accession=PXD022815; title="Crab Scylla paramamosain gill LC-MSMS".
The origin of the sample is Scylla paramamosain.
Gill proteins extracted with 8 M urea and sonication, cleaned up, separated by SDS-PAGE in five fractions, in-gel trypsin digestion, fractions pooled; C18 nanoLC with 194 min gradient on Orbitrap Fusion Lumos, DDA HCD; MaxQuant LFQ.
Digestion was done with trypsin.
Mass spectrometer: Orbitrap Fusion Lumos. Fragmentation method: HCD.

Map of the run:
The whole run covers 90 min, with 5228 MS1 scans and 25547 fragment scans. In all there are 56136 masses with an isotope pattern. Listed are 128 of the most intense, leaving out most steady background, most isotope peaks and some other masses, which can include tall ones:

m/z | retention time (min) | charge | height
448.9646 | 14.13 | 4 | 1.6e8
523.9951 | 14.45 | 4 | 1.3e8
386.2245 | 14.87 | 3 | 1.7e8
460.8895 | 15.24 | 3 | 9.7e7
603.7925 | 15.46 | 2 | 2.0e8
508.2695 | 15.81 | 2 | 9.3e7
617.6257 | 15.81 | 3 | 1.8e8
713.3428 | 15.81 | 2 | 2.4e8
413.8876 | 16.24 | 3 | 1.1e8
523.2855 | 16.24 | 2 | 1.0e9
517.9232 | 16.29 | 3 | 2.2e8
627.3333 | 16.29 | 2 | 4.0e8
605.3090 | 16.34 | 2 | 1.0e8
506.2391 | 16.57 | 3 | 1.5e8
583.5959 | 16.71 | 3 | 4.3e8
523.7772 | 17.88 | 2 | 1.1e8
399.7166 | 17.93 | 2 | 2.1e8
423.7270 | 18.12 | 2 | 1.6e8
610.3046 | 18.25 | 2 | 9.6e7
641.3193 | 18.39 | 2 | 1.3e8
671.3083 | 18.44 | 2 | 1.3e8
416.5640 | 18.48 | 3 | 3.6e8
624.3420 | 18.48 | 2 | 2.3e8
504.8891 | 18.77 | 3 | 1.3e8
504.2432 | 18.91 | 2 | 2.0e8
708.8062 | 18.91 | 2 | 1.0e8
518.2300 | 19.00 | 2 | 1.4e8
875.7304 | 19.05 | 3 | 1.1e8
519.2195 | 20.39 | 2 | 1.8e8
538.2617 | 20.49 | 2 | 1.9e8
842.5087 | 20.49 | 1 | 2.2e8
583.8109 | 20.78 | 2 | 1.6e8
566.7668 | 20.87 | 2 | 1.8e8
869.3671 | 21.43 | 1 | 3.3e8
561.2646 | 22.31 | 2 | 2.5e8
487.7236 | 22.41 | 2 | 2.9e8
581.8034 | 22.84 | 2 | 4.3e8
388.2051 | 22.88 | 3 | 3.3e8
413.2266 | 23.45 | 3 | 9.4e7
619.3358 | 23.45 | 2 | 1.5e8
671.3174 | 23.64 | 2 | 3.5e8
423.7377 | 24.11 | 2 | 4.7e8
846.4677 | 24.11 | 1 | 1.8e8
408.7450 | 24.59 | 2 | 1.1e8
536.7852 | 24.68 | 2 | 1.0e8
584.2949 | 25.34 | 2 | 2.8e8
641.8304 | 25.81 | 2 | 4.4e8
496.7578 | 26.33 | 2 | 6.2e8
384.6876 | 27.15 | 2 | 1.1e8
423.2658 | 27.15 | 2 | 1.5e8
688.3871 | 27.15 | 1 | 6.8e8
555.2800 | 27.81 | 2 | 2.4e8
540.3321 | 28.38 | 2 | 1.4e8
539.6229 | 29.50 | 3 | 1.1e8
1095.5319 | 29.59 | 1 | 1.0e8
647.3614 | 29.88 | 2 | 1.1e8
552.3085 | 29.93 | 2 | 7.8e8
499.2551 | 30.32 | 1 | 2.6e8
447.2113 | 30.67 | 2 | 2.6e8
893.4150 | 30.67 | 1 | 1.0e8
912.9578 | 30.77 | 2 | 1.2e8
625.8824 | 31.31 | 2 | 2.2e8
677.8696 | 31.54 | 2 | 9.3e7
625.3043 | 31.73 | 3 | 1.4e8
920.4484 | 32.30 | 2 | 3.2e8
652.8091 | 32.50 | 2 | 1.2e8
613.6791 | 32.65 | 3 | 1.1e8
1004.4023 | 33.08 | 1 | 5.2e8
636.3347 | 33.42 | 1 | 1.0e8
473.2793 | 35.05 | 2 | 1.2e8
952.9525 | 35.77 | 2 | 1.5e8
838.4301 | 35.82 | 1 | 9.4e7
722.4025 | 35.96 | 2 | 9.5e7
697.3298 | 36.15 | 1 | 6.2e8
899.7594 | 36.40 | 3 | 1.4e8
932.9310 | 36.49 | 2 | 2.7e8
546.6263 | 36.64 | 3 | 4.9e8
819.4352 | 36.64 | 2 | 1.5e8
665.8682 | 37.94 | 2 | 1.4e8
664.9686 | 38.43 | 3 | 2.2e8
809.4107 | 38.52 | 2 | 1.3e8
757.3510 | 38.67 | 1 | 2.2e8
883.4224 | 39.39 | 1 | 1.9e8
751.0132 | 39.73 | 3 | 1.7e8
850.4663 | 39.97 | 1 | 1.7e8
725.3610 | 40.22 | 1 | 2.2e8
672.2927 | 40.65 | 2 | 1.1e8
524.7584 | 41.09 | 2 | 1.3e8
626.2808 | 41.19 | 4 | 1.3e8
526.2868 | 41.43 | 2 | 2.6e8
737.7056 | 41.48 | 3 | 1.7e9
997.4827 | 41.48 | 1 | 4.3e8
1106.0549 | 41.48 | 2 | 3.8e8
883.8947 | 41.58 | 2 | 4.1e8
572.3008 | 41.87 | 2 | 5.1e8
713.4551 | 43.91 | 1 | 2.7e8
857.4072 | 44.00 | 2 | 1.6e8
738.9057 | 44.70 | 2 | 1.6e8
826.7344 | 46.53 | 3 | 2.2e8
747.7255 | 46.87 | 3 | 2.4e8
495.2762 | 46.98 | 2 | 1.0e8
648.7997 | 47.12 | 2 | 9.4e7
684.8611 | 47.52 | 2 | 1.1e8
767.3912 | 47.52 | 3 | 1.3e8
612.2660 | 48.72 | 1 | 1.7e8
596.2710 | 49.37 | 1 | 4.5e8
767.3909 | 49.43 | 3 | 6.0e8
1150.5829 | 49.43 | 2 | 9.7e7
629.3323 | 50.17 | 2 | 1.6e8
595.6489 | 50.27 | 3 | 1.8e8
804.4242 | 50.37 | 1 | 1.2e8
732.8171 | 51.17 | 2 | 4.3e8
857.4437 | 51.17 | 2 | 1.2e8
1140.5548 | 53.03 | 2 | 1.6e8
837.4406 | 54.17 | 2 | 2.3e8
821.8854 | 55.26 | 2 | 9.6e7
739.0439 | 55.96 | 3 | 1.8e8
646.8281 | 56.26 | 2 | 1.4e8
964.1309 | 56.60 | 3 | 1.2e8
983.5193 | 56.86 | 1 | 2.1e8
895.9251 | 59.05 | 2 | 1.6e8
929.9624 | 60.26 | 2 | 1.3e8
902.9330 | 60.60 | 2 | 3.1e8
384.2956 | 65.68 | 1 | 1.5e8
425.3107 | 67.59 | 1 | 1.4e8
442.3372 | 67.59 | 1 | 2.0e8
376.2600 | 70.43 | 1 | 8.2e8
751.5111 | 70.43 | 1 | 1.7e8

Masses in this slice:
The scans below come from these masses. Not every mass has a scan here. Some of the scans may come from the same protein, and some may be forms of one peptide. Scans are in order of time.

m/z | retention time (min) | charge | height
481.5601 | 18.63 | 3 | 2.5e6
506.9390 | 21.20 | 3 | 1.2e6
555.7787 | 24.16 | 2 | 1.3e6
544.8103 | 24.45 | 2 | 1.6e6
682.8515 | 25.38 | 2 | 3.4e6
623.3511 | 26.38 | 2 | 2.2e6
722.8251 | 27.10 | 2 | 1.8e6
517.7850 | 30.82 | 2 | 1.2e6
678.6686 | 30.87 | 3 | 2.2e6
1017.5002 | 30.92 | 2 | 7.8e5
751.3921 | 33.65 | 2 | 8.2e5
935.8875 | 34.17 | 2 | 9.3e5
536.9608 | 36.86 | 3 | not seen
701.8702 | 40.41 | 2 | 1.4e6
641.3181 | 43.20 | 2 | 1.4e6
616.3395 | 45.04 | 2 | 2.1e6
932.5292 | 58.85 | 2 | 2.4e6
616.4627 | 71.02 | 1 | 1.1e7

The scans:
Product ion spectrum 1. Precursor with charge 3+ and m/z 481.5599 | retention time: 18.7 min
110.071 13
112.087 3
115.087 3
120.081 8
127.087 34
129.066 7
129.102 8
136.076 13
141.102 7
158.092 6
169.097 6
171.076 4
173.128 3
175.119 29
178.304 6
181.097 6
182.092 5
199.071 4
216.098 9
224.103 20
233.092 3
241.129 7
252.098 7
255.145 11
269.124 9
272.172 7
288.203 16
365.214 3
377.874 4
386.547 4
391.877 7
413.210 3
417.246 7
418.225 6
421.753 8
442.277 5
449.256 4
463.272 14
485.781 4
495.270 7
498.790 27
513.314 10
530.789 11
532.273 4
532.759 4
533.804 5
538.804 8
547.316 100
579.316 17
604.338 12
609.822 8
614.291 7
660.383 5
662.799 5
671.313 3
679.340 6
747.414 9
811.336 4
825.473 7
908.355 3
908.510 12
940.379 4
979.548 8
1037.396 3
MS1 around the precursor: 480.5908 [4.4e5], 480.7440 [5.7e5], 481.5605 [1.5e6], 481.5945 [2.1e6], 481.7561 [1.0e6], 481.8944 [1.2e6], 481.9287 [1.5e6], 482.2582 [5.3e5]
Best hit: TNYNDRFDEIR
Match confidence: very strong
Alternative assignments: -
From: 60S ribosomal protein L7a (O3P69_005995, A0AAW0U953)
Fragment assignments: 175.119: y1+, 288.203: y2+, 417.246: y3+, 532.273: y4+, 679.340: y5+, 418.225: y6++, 532.759: y8++, 614.291: y9++, 671.313: y10++, 216.098: b2+, 158.092: y1-NH3+, 662.799: y10-NH3++, 199.071: b2-NH3+, 112.087: imm R-NH3, 120.081: imm F, 136.076: imm Y

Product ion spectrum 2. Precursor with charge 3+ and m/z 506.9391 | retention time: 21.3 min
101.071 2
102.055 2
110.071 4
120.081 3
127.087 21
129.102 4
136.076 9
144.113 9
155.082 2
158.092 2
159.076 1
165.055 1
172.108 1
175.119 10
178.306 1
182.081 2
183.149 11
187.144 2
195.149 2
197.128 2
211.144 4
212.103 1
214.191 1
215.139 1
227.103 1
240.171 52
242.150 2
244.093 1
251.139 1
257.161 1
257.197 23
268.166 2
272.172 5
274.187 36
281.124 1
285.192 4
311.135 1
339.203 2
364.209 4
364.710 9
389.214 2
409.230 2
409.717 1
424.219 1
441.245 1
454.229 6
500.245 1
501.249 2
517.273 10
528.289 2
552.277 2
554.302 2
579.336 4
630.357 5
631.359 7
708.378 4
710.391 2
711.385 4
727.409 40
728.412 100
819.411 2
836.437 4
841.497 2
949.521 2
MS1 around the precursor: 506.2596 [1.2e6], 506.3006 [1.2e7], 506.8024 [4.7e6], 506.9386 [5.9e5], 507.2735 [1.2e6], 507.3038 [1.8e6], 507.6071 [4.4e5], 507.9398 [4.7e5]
Best hit: QAEIQIQEGLHPR
Match confidence: strong
Alternative assignments: -
From: T-complex protein 1 subunit zeta (O3P69_000743, A0AAW0UQW5)
Fragment assignments: 175.119: y1+, 272.172: y2+, 409.230: y3+, 579.336: y5+, 708.378: y6+, 836.437: y7+, 949.521: y8+, 158.092: y1-NH3+, 819.411: y7-NH3+, 409.717: y7-H2O++, 311.135: b3-H2O+, 424.219: b4-H2O+, 552.277: b5-H2O+, 101.071: a1+, 172.108: a2+, 102.055: imm E, 110.071: imm H

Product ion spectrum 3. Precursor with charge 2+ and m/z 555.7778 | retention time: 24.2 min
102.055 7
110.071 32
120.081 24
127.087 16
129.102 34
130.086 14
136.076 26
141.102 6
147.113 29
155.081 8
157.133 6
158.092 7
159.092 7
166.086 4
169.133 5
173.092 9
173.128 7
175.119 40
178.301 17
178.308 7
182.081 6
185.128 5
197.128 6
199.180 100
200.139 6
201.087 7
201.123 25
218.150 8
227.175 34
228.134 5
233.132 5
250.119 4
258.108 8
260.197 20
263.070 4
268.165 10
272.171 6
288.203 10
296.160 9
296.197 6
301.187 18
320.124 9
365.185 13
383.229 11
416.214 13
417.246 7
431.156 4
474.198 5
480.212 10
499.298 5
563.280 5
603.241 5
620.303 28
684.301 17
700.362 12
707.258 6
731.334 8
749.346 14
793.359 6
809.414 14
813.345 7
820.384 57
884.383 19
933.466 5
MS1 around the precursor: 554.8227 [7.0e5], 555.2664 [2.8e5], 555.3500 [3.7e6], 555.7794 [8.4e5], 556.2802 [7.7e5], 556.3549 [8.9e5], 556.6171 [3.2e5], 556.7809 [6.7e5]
Best hit: LIAEGFDM(+15.99)AK
Match confidence: very strong
Alternative assignments: -
From: T-complex protein 1 subunit zeta (O3P69_000743, A0AAW0UQW5)
Fragment assignments: 147.113: y1+, 218.150: y2+, 365.185: y3+, 480.212: y4+, 684.301: y6+, 813.345: y7+, 884.383: y8+, 227.175: b2+, 129.102: y1-H2O+, 130.086: y1-NH3+, 200.139: y2-H2O+, 201.123: y2-NH3+, 301.187: y3-CH4SO+, 416.214: y4-CH4SO+, 563.280: y5-CH4SO+, 620.303: y6-CH4SO+, 749.346: y7-CH4SO+, 820.384: y8-CH4SO+, 933.466: y9-CH4SO+, 199.180: a2+, 258.108: int AEG, 320.124: int GFD, 102.055: imm E, 120.081: imm F

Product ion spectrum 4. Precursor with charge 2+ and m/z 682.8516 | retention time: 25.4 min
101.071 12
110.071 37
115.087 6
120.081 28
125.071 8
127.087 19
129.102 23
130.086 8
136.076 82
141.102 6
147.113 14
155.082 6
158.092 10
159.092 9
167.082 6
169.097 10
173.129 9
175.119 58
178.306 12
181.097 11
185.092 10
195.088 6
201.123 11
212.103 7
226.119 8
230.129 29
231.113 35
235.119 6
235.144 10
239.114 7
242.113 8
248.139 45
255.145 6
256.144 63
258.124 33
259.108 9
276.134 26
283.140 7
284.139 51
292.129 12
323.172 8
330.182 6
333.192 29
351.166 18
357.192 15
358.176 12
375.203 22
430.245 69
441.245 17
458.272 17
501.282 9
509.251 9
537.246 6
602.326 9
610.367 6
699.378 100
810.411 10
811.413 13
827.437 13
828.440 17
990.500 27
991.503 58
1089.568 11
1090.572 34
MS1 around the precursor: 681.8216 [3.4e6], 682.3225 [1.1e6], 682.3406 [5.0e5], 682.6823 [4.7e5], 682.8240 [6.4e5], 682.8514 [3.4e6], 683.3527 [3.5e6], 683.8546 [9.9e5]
Best hit: QFVYQPGSPSVR
Match confidence: very strong
Alternative assignments: -
From: Uncharacterized protein (O3P69_002948, A0AAW0UID7)
Fragment assignments: 175.119: y1+, 458.272: y4+, 602.326: y6+, 699.378: y7+, 827.437: y8+, 990.500: y9+, 1089.568: y10+, 276.134: b2+, 375.203: b3+, 158.092: y1-NH3+, 441.245: y4-NH3+, 810.411: y8-NH3+, 258.124: b2-H2O+, 259.108: b2-NH3+, 357.192: b3-H2O+, 358.176: b3-NH3+, 101.071: a1+, 248.139: a2+, 127.087: int PG-CO, 155.082: int PG, 167.082: int SP-H2O, 185.092: int SP, 226.119: int QP, 242.113: int PGS, 283.140: int QPG, 292.129: int YQ, 120.081: imm F, 136.076: imm Y

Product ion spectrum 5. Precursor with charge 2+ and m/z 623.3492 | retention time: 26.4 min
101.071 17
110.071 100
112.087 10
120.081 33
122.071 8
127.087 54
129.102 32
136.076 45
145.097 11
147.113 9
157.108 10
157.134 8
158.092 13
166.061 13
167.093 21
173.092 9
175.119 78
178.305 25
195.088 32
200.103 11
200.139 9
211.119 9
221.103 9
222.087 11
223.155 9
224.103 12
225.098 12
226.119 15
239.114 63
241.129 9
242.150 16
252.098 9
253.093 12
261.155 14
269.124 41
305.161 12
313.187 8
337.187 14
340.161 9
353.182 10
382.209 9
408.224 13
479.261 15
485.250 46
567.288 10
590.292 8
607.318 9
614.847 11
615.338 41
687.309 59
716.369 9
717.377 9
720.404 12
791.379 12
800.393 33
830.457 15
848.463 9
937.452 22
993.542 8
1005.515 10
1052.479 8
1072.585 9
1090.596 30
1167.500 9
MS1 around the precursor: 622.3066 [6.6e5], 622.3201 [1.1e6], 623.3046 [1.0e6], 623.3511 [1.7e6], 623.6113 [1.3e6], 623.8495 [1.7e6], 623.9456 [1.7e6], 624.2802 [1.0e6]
Best hit: RPYLGELIER
Match confidence: very weak
Alternative assignments: -
From: GPR158/179 extracellular domain-containing protein (O3P69_010190, A0AAW0TT73), if the peptide is right
Fragment assignments: 175.119: y1+, 716.369: b6+, 157.108: y1-H2O+, 158.092: y1-NH3+, 1072.585: y9-NH3+, 614.847: prec-NH3++, 112.087: imm R-NH3, 136.076: imm Y

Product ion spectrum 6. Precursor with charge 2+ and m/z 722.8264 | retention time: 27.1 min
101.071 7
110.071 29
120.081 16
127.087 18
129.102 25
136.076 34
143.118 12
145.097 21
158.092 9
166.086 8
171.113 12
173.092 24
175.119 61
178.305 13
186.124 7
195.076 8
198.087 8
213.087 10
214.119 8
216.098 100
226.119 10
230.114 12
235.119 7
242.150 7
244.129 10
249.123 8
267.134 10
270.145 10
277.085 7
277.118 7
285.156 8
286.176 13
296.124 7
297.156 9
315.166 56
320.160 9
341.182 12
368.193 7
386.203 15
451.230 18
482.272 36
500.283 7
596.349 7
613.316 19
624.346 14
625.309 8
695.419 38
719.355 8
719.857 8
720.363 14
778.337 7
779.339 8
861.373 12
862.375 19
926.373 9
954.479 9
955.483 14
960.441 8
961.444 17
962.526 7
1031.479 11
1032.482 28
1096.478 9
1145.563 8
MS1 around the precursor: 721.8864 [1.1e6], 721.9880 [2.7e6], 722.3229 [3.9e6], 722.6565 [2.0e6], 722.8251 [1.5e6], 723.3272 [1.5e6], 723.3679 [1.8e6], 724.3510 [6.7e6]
Best hit: TAIAVM(+15.99)EM(+15.99)DFER
Match confidence: strong
Alternative assignments: -
From: GPR158/179 extracellular domain-containing protein (O3P69_010190, A0AAW0TT73)
Fragment assignments: 175.119: y1+, 451.230: y3+, 173.092: b2+, 286.176: b3+, 158.092: y1-NH3+, 778.337: y6-CH4SO+, 861.373: b8-H2O+, 145.097: a2+, 120.081: imm F

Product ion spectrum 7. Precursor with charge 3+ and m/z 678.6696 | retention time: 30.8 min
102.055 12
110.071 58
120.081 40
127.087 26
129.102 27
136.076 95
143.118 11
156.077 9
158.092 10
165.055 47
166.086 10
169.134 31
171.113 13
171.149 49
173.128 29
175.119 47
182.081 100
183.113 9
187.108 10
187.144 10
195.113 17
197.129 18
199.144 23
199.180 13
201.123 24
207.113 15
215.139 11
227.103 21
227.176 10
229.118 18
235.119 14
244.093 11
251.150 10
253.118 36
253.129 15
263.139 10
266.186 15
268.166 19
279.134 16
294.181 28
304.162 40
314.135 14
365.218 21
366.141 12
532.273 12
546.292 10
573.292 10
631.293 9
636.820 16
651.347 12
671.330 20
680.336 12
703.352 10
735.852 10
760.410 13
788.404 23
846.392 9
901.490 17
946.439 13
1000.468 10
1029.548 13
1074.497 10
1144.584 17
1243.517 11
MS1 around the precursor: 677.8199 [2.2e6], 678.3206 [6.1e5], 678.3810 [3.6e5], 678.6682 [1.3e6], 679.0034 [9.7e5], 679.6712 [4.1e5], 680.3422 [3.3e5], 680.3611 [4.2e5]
Best hit: VVSIDHHLQDQSEPPVAY
Match confidence: very strong
Alternative assignments: -
From: Dolichyl-diphosphooligosaccharide--protein glycosyltransferase 48 kDa subunit (O3P69_008365, A0AAW0SKQ4)
Fragment assignments: 182.081: y1+, 253.118: y2+, 546.292: y5+, 199.144: b2+, 651.347: b6+, 788.404: b7+, 901.490: b8+, 1029.548: b9+, 1144.584: b10+, 636.820: b11++, 680.336: b12++, 268.166: b3-H2O+, 671.330: b12-H2O++, 735.852: b13-H2O++, 171.149: a2+, 760.410: a7+, 294.181: int PPV, 314.135: int SEP, 365.218: int PPVA, 102.055: imm E, 110.071: imm H, 136.076: imm Y

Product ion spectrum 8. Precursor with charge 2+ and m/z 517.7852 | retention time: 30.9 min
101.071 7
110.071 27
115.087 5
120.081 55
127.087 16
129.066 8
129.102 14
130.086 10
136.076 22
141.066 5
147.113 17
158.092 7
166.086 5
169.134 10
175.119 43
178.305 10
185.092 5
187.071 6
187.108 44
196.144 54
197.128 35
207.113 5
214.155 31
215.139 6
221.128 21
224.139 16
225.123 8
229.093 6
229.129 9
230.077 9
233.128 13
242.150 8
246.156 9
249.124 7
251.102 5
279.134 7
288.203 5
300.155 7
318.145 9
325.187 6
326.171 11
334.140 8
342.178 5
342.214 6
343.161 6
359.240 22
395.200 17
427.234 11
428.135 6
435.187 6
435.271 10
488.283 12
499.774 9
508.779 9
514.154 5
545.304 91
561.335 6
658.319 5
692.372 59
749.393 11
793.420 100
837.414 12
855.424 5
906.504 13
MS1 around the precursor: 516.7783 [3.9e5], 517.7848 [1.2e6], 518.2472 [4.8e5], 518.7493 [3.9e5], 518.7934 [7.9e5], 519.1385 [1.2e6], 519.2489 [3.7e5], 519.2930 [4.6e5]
Best hit: QLTFGEIAR
Match confidence: very strong
Alternative assignments: -
From: methylcrotonoyl-CoA carboxylase (O3P69_019281, A0AAW0SV51)
Fragment assignments: 175.119: y1+, 246.156: y2+, 359.240: y3+, 488.283: y4+, 545.304: y5+, 692.372: y6+, 793.420: y7+, 906.504: y8+, 242.150: b2+, 158.092: y1-NH3+, 229.129: y2-NH3+, 342.214: y3-NH3+, 224.139: b2-H2O+, 225.123: b2-NH3+, 325.187: b3-H2O+, 326.171: b3-NH3+, 658.319: b6-H2O+, 101.071: a1+, 214.155: a2+, 508.779: prec-H2O++, 187.071: int GE, 197.128: int LT-H2O, 215.139: int LT, 221.128: int TF-CO, 249.124: int TF, 300.155: int GEI, 334.140: int FGE, 435.187: int TFGE, 120.081: imm F

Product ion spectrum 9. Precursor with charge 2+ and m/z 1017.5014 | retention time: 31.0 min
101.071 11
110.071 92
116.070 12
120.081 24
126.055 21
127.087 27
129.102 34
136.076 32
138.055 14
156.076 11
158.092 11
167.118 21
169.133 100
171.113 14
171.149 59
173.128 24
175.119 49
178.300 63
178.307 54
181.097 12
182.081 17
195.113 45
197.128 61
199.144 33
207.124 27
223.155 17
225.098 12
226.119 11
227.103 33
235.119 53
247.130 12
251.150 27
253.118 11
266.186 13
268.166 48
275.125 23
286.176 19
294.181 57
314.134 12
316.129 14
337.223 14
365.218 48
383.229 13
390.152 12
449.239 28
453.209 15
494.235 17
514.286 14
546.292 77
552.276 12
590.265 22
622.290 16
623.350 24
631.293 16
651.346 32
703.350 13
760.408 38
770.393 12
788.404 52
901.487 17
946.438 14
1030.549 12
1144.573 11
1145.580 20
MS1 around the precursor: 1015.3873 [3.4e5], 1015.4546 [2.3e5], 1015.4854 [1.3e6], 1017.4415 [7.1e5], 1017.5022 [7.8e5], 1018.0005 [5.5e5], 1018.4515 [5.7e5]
The same neutral mass as scan 7, in a different charge state and at about the same time. The peaks in common include that scan's b2+, b6+, b7+, b8+, b10+, y1+, y2+ and y5+.
Best hit: VVSIDHHLQDQSEPPVAY
Match confidence: very strong
Alternative assignments: -
From: Dolichyl-diphosphooligosaccharide--protein glycosyltransferase 48 kDa subunit (O3P69_008365, A0AAW0SKQ4)
Fragment assignments: 182.081: y1+, 253.118: y2+, 449.239: y4+, 546.292: y5+, 199.144: b2+, 286.176: b3+, 514.286: b5+, 651.346: b6+, 788.404: b7+, 901.487: b8+, 1144.573: b10+, 268.166: b3-H2O+, 770.393: b7-H2O+, 171.149: a2+, 623.350: a6+, 760.408: a7+, 294.181: int PPV, 314.134: int SEP, 365.218: int PPVA, 390.152: int DHH, 453.209: int SIDH, 494.235: int HLQD, 101.071: imm Q, 110.071: imm H, 136.076: imm Y

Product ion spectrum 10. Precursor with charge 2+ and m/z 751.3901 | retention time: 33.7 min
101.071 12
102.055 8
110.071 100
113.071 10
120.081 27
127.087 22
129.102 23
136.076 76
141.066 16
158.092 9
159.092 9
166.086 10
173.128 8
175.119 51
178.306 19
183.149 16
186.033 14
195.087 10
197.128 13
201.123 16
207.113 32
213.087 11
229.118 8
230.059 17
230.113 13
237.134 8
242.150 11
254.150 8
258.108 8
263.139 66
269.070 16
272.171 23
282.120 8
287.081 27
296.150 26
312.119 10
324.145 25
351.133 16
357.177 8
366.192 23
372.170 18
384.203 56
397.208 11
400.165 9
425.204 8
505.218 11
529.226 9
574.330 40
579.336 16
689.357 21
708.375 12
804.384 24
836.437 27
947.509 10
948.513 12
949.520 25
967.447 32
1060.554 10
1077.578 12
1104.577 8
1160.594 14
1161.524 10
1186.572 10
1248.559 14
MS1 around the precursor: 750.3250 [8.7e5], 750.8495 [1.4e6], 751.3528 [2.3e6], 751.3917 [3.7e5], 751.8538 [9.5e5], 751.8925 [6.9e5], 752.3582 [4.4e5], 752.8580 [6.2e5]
Compared with scan 2, this peptide measures about 17.03 Da lighter. Shared peaks include scan 2's y1+, y2+, y5+, y6+, y7+ and y8+.
Best hit: (-17.03)-QAEIQIQEGLHPR
Match confidence: very strong
Alternative assignments: -
From: T-complex protein 1 subunit zeta (O3P69_000743, A0AAW0UQW5)
Fragment assignments: 175.119: y1+, 272.171: y2+, 579.336: y5+, 708.375: y6+, 836.437: y7+, 949.520: y8+, 1077.578: y9+, 312.119: b3+, 425.204: b4+, 158.092: y1-NH3+, 1060.554: y9-NH3+, 397.208: a4+, 101.071: imm Q, 102.055: imm E, 110.071: imm H

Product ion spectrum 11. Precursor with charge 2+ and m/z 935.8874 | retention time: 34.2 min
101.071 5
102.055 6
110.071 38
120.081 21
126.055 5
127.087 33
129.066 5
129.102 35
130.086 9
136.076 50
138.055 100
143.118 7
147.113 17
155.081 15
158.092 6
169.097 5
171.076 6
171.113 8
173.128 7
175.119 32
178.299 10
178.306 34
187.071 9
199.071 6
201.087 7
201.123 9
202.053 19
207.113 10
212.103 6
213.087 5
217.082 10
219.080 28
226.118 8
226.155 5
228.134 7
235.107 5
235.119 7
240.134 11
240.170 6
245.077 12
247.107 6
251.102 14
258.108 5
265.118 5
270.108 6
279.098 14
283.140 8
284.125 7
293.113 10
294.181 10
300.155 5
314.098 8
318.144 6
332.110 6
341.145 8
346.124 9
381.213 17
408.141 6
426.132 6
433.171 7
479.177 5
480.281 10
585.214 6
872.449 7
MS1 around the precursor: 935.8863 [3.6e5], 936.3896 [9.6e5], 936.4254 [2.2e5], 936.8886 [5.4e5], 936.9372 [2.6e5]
Best hit: AM(+15.99)YDYEAADTDEVSFK
Match confidence: strong
Alternative assignments: -
From: SH3 domain-containing protein (O3P69_013268, A0AAW0TZA7)
Fragment assignments: 147.113: y1+, 294.181: y2+, 381.213: y3+, 480.281: y4+, 219.080: b2+, 129.102: y1-H2O+, 130.086: y1-NH3+, 155.081: b2-CH4SO+, 318.144: b3-CH4SO+, 433.171: b4-CH4SO+, 102.055: imm E, 120.081: imm F, 136.076: imm Y

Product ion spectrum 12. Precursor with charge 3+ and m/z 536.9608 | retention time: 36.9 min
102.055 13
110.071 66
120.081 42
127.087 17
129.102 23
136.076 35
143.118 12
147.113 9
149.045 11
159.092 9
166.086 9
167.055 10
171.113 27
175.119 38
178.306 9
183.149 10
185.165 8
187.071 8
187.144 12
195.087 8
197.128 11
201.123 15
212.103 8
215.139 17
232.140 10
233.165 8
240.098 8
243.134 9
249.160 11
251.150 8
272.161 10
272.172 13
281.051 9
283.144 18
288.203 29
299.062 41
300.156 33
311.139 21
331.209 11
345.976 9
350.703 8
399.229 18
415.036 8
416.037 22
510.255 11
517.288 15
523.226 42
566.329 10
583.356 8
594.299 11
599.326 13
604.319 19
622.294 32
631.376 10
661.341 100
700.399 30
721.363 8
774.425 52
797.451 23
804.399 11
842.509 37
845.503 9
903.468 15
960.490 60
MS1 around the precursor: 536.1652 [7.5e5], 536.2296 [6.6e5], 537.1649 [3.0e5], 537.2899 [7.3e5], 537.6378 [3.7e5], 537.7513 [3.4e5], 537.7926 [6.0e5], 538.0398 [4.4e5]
Best hit: none found

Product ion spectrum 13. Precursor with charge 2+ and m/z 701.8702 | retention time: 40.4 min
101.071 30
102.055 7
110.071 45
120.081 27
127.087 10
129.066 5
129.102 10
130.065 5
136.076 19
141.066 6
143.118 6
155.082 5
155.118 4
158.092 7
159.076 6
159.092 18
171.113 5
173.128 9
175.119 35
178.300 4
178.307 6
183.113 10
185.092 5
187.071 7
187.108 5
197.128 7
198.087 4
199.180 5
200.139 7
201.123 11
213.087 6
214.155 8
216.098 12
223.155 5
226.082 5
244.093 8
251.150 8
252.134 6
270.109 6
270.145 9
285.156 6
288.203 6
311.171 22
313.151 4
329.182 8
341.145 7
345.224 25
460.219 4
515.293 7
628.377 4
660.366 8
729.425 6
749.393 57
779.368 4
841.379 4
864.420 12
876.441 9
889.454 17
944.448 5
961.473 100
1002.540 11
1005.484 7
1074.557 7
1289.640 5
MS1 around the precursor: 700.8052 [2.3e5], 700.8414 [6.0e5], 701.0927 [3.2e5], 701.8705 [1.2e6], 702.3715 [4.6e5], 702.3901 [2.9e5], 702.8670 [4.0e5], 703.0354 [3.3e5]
Best hit: ISQIPDGAFEGLR
Match confidence: strong
Alternative assignments: -
From: Uncharacterized protein (O3P69_007266, A0AAW0V2C3)
Fragment assignments: 175.119: y1+, 288.203: y2+, 345.224: y3+, 749.393: y7+, 864.420: y8+, 961.473: y9+, 1074.557: y10+, 1289.640: y12+, 201.123: b2+, 329.182: b3+, 158.092: y1-NH3+, 944.448: y9-NH3+, 183.113: b2-H2O+, 311.171: b3-H2O+, 173.128: a2+, 129.066: int GA, 143.118: int GL-CO, 159.076: int EG-CO, 171.113: int GL, 185.092: int PD-CO, 187.071: int EG, 198.087: int SQ-H2O, 213.087: int PD, 216.098: int SQ, 244.093: int DGA, 270.109: int PDG, 341.145: int PDGA, 101.071: imm Q, 102.055: imm E, 120.081: imm F

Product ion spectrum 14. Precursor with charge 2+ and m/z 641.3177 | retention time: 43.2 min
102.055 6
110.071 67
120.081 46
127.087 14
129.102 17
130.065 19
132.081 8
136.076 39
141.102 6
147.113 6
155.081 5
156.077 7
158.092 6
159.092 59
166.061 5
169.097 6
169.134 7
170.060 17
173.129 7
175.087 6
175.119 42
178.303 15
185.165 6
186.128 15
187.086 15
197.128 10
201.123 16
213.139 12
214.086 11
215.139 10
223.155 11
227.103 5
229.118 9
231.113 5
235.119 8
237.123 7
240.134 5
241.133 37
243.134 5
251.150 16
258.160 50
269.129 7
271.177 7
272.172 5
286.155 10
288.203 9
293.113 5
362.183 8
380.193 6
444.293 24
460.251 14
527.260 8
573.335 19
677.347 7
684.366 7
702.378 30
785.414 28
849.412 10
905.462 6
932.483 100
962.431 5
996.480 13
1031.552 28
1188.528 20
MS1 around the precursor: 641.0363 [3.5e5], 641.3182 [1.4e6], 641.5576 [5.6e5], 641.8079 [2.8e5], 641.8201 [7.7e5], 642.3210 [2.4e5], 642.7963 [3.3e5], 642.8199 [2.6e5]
Best hit: WVFM(+15.99)EEGVLR
Match confidence: very strong
Alternative assignments: -
From: Dolichyl-diphosphooligosaccharide--protein glycosyltransferase 48 kDa subunit (O3P69_008365, A0AAW0SKQ4)
Fragment assignments: 175.119: y1+, 288.203: y2+, 444.293: y4+, 573.335: y5+, 702.378: y6+, 849.412: y7+, 996.480: y8+, 286.155: b2+, 158.092: y1-NH3+, 271.177: y2-NH3+, 684.366: y6-H2O+, 785.414: y7-CH4SO+, 932.483: y8-CH4SO+, 1031.552: y9-CH4SO+, 258.160: a2+, 102.055: imm E, 120.081: imm F, 159.092: imm W

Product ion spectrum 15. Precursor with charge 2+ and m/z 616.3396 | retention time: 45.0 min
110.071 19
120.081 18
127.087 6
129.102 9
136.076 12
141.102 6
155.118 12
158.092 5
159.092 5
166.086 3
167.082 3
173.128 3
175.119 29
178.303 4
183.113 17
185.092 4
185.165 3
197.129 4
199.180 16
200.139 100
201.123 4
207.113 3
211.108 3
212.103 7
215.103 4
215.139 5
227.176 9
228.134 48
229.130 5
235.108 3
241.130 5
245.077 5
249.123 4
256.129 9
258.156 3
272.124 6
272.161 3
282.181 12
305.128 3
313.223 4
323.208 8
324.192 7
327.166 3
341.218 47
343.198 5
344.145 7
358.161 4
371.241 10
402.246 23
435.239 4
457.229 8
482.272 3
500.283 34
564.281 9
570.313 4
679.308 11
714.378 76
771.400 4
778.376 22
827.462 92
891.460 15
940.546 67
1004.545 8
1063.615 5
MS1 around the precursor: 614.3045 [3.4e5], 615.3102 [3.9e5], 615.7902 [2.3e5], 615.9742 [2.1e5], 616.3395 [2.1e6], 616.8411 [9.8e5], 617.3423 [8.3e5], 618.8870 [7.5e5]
Best hit: NLLIVDEIM(+15.99)R
Match confidence: very strong
Alternative assignments: -
From: T-complex protein 1 subunit zeta (O3P69_000743, A0AAW0UQW5)
Fragment assignments: 175.119: y1+, 435.239: y3+, 564.281: y4+, 679.308: y5+, 778.376: y6+, 891.460: y7+, 1004.545: y8+, 228.134: b2+, 341.218: b3+, 158.092: y1-NH3+, 258.156: y2-CH4SO+, 305.128: y2-NH3+, 371.241: y3-CH4SO+, 500.283: y4-CH4SO+, 714.378: y6-CH4SO+, 827.462: y7-CH4SO+, 940.546: y8-CH4SO+, 211.108: b2-NH3+, 323.208: b3-H2O+, 324.192: b3-NH3+, 200.139: a2+, 313.223: a3+, 344.145: int VDE, 358.161: int DEI, 457.229: int IVDE

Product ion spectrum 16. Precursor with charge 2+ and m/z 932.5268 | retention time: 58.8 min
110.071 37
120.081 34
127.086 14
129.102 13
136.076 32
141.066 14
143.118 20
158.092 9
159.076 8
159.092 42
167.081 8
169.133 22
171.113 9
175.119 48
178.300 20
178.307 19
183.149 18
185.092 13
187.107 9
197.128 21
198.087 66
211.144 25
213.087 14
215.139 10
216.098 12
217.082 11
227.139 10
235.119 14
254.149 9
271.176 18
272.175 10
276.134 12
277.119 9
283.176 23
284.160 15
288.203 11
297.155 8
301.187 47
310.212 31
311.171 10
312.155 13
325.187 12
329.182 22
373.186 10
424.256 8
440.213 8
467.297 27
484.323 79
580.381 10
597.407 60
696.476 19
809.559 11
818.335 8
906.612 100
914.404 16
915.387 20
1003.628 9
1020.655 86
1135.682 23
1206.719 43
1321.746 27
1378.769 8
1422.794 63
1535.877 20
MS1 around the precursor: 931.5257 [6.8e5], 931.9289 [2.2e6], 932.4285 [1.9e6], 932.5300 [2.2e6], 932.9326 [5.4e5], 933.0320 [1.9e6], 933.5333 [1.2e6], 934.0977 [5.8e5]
Best hit: GTGLITDADNPLVLPVLR
Match confidence: very strong
Alternative assignments: -
From: Dolichyl-diphosphooligosaccharide--protein glycosyltransferase 48 kDa subunit (O3P69_008365, A0AAW0SKQ4)
Fragment assignments: 175.119: y1+, 288.203: y2+, 484.323: y4+, 597.407: y5+, 696.476: y6+, 809.559: y7+, 906.612: y8+, 1020.655: y9+, 1135.682: y10+, 1206.719: y11+, 1321.746: y12+, 1422.794: y13+, 1535.877: y14+, 159.076: b2+, 216.098: b3+, 329.182: b4+, 158.092: y1-NH3+, 271.176: y2-NH3+, 467.297: y4-NH3+, 580.381: y5-NH3+, 1003.628: y9-NH3+, 141.066: b2-H2O+, 198.087: b3-H2O+, 311.171: b4-H2O+, 424.256: b5-H2O+, 301.187: a4+, 143.118: int GL-CO, 169.133: int PV-CO, 171.113: int GL, 183.149: int PL-CO, 197.128: int PV, 211.144: int PL, 215.139: int IT, 217.082: int TD, 310.212: int PLV, 325.187: int NPL, 440.213: int DNPL

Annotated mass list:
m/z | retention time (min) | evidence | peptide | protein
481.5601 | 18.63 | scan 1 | TNYNDRFDEIR | 60S ribosomal protein L7a (A0AAW0U953)
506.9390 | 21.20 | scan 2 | QAEIQIQEGLHPR | T-complex protein 1 subunit zeta (A0AAW0UQW5)
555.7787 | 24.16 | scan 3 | LIAEGFDM(+15.99)AK | T-complex protein 1 subunit zeta (A0AAW0UQW5)
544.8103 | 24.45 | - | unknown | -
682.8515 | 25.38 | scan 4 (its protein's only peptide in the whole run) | QFVYQPGSPSVR | Uncharacterized protein (A0AAW0UID7) (rests on one peptide)
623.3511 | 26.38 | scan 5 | RPYLGELIER (only a guess) | GPR158/179 extracellular domain-containing protein (A0AAW0TT73), if the peptide is right
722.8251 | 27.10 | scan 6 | TAIAVM(+15.99)EM(+15.99)DFER | GPR158/179 extracellular domain-containing protein (A0AAW0TT73)
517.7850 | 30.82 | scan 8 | QLTFGEIAR | methylcrotonoyl-CoA carboxylase (A0AAW0SV51)
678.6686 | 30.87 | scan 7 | VVSIDHHLQDQSEPPVAY | Dolichyl-diphosphooligosaccharide--protein glycosyltransferase 48 kDa subunit (A0AAW0SKQ4)
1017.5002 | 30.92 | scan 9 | VVSIDHHLQDQSEPPVAY | Dolichyl-diphosphooligosaccharide--protein glycosyltransferase 48 kDa subunit (A0AAW0SKQ4)
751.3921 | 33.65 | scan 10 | (-17.03)-QAEIQIQEGLHPR | T-complex protein 1 subunit zeta (A0AAW0UQW5)
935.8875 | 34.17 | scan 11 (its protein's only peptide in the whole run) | AM(+15.99)YDYEAADTDEVSFK | SH3 domain-containing protein (A0AAW0TZA7) (rests on one peptide)
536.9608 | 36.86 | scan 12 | unknown | -
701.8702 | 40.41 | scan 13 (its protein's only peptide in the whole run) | ISQIPDGAFEGLR | Uncharacterized protein (A0AAW0V2C3) (rests on one peptide)
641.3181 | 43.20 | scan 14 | WVFM(+15.99)EEGVLR | Dolichyl-diphosphooligosaccharide--protein glycosyltransferase 48 kDa subunit (A0AAW0SKQ4)
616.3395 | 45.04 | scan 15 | NLLIVDEIM(+15.99)R | T-complex protein 1 subunit zeta (A0AAW0UQW5)
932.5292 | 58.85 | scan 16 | GTGLITDADNPLVLPVLR | Dolichyl-diphosphooligosaccharide--protein glycosyltransferase 48 kDa subunit (A0AAW0SKQ4)
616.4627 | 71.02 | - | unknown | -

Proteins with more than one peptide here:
- Scans 2, 3, 10 and 15: 3 peptides of T-complex protein 1 subunit zeta (O3P69_000743, A0AAW0UQW5). These scans cover residues 105-127 and 515-524 of its 531 residues.
- Scans 7, 9, 14 and 16: 3 peptides of Dolichyl-diphosphooligosaccharide--protein glycosyltransferase 48 kDa subunit (O3P69_008365, A0AAW0SKQ4). These scans cover residues 184-201 and 281-308 of its 443 residues.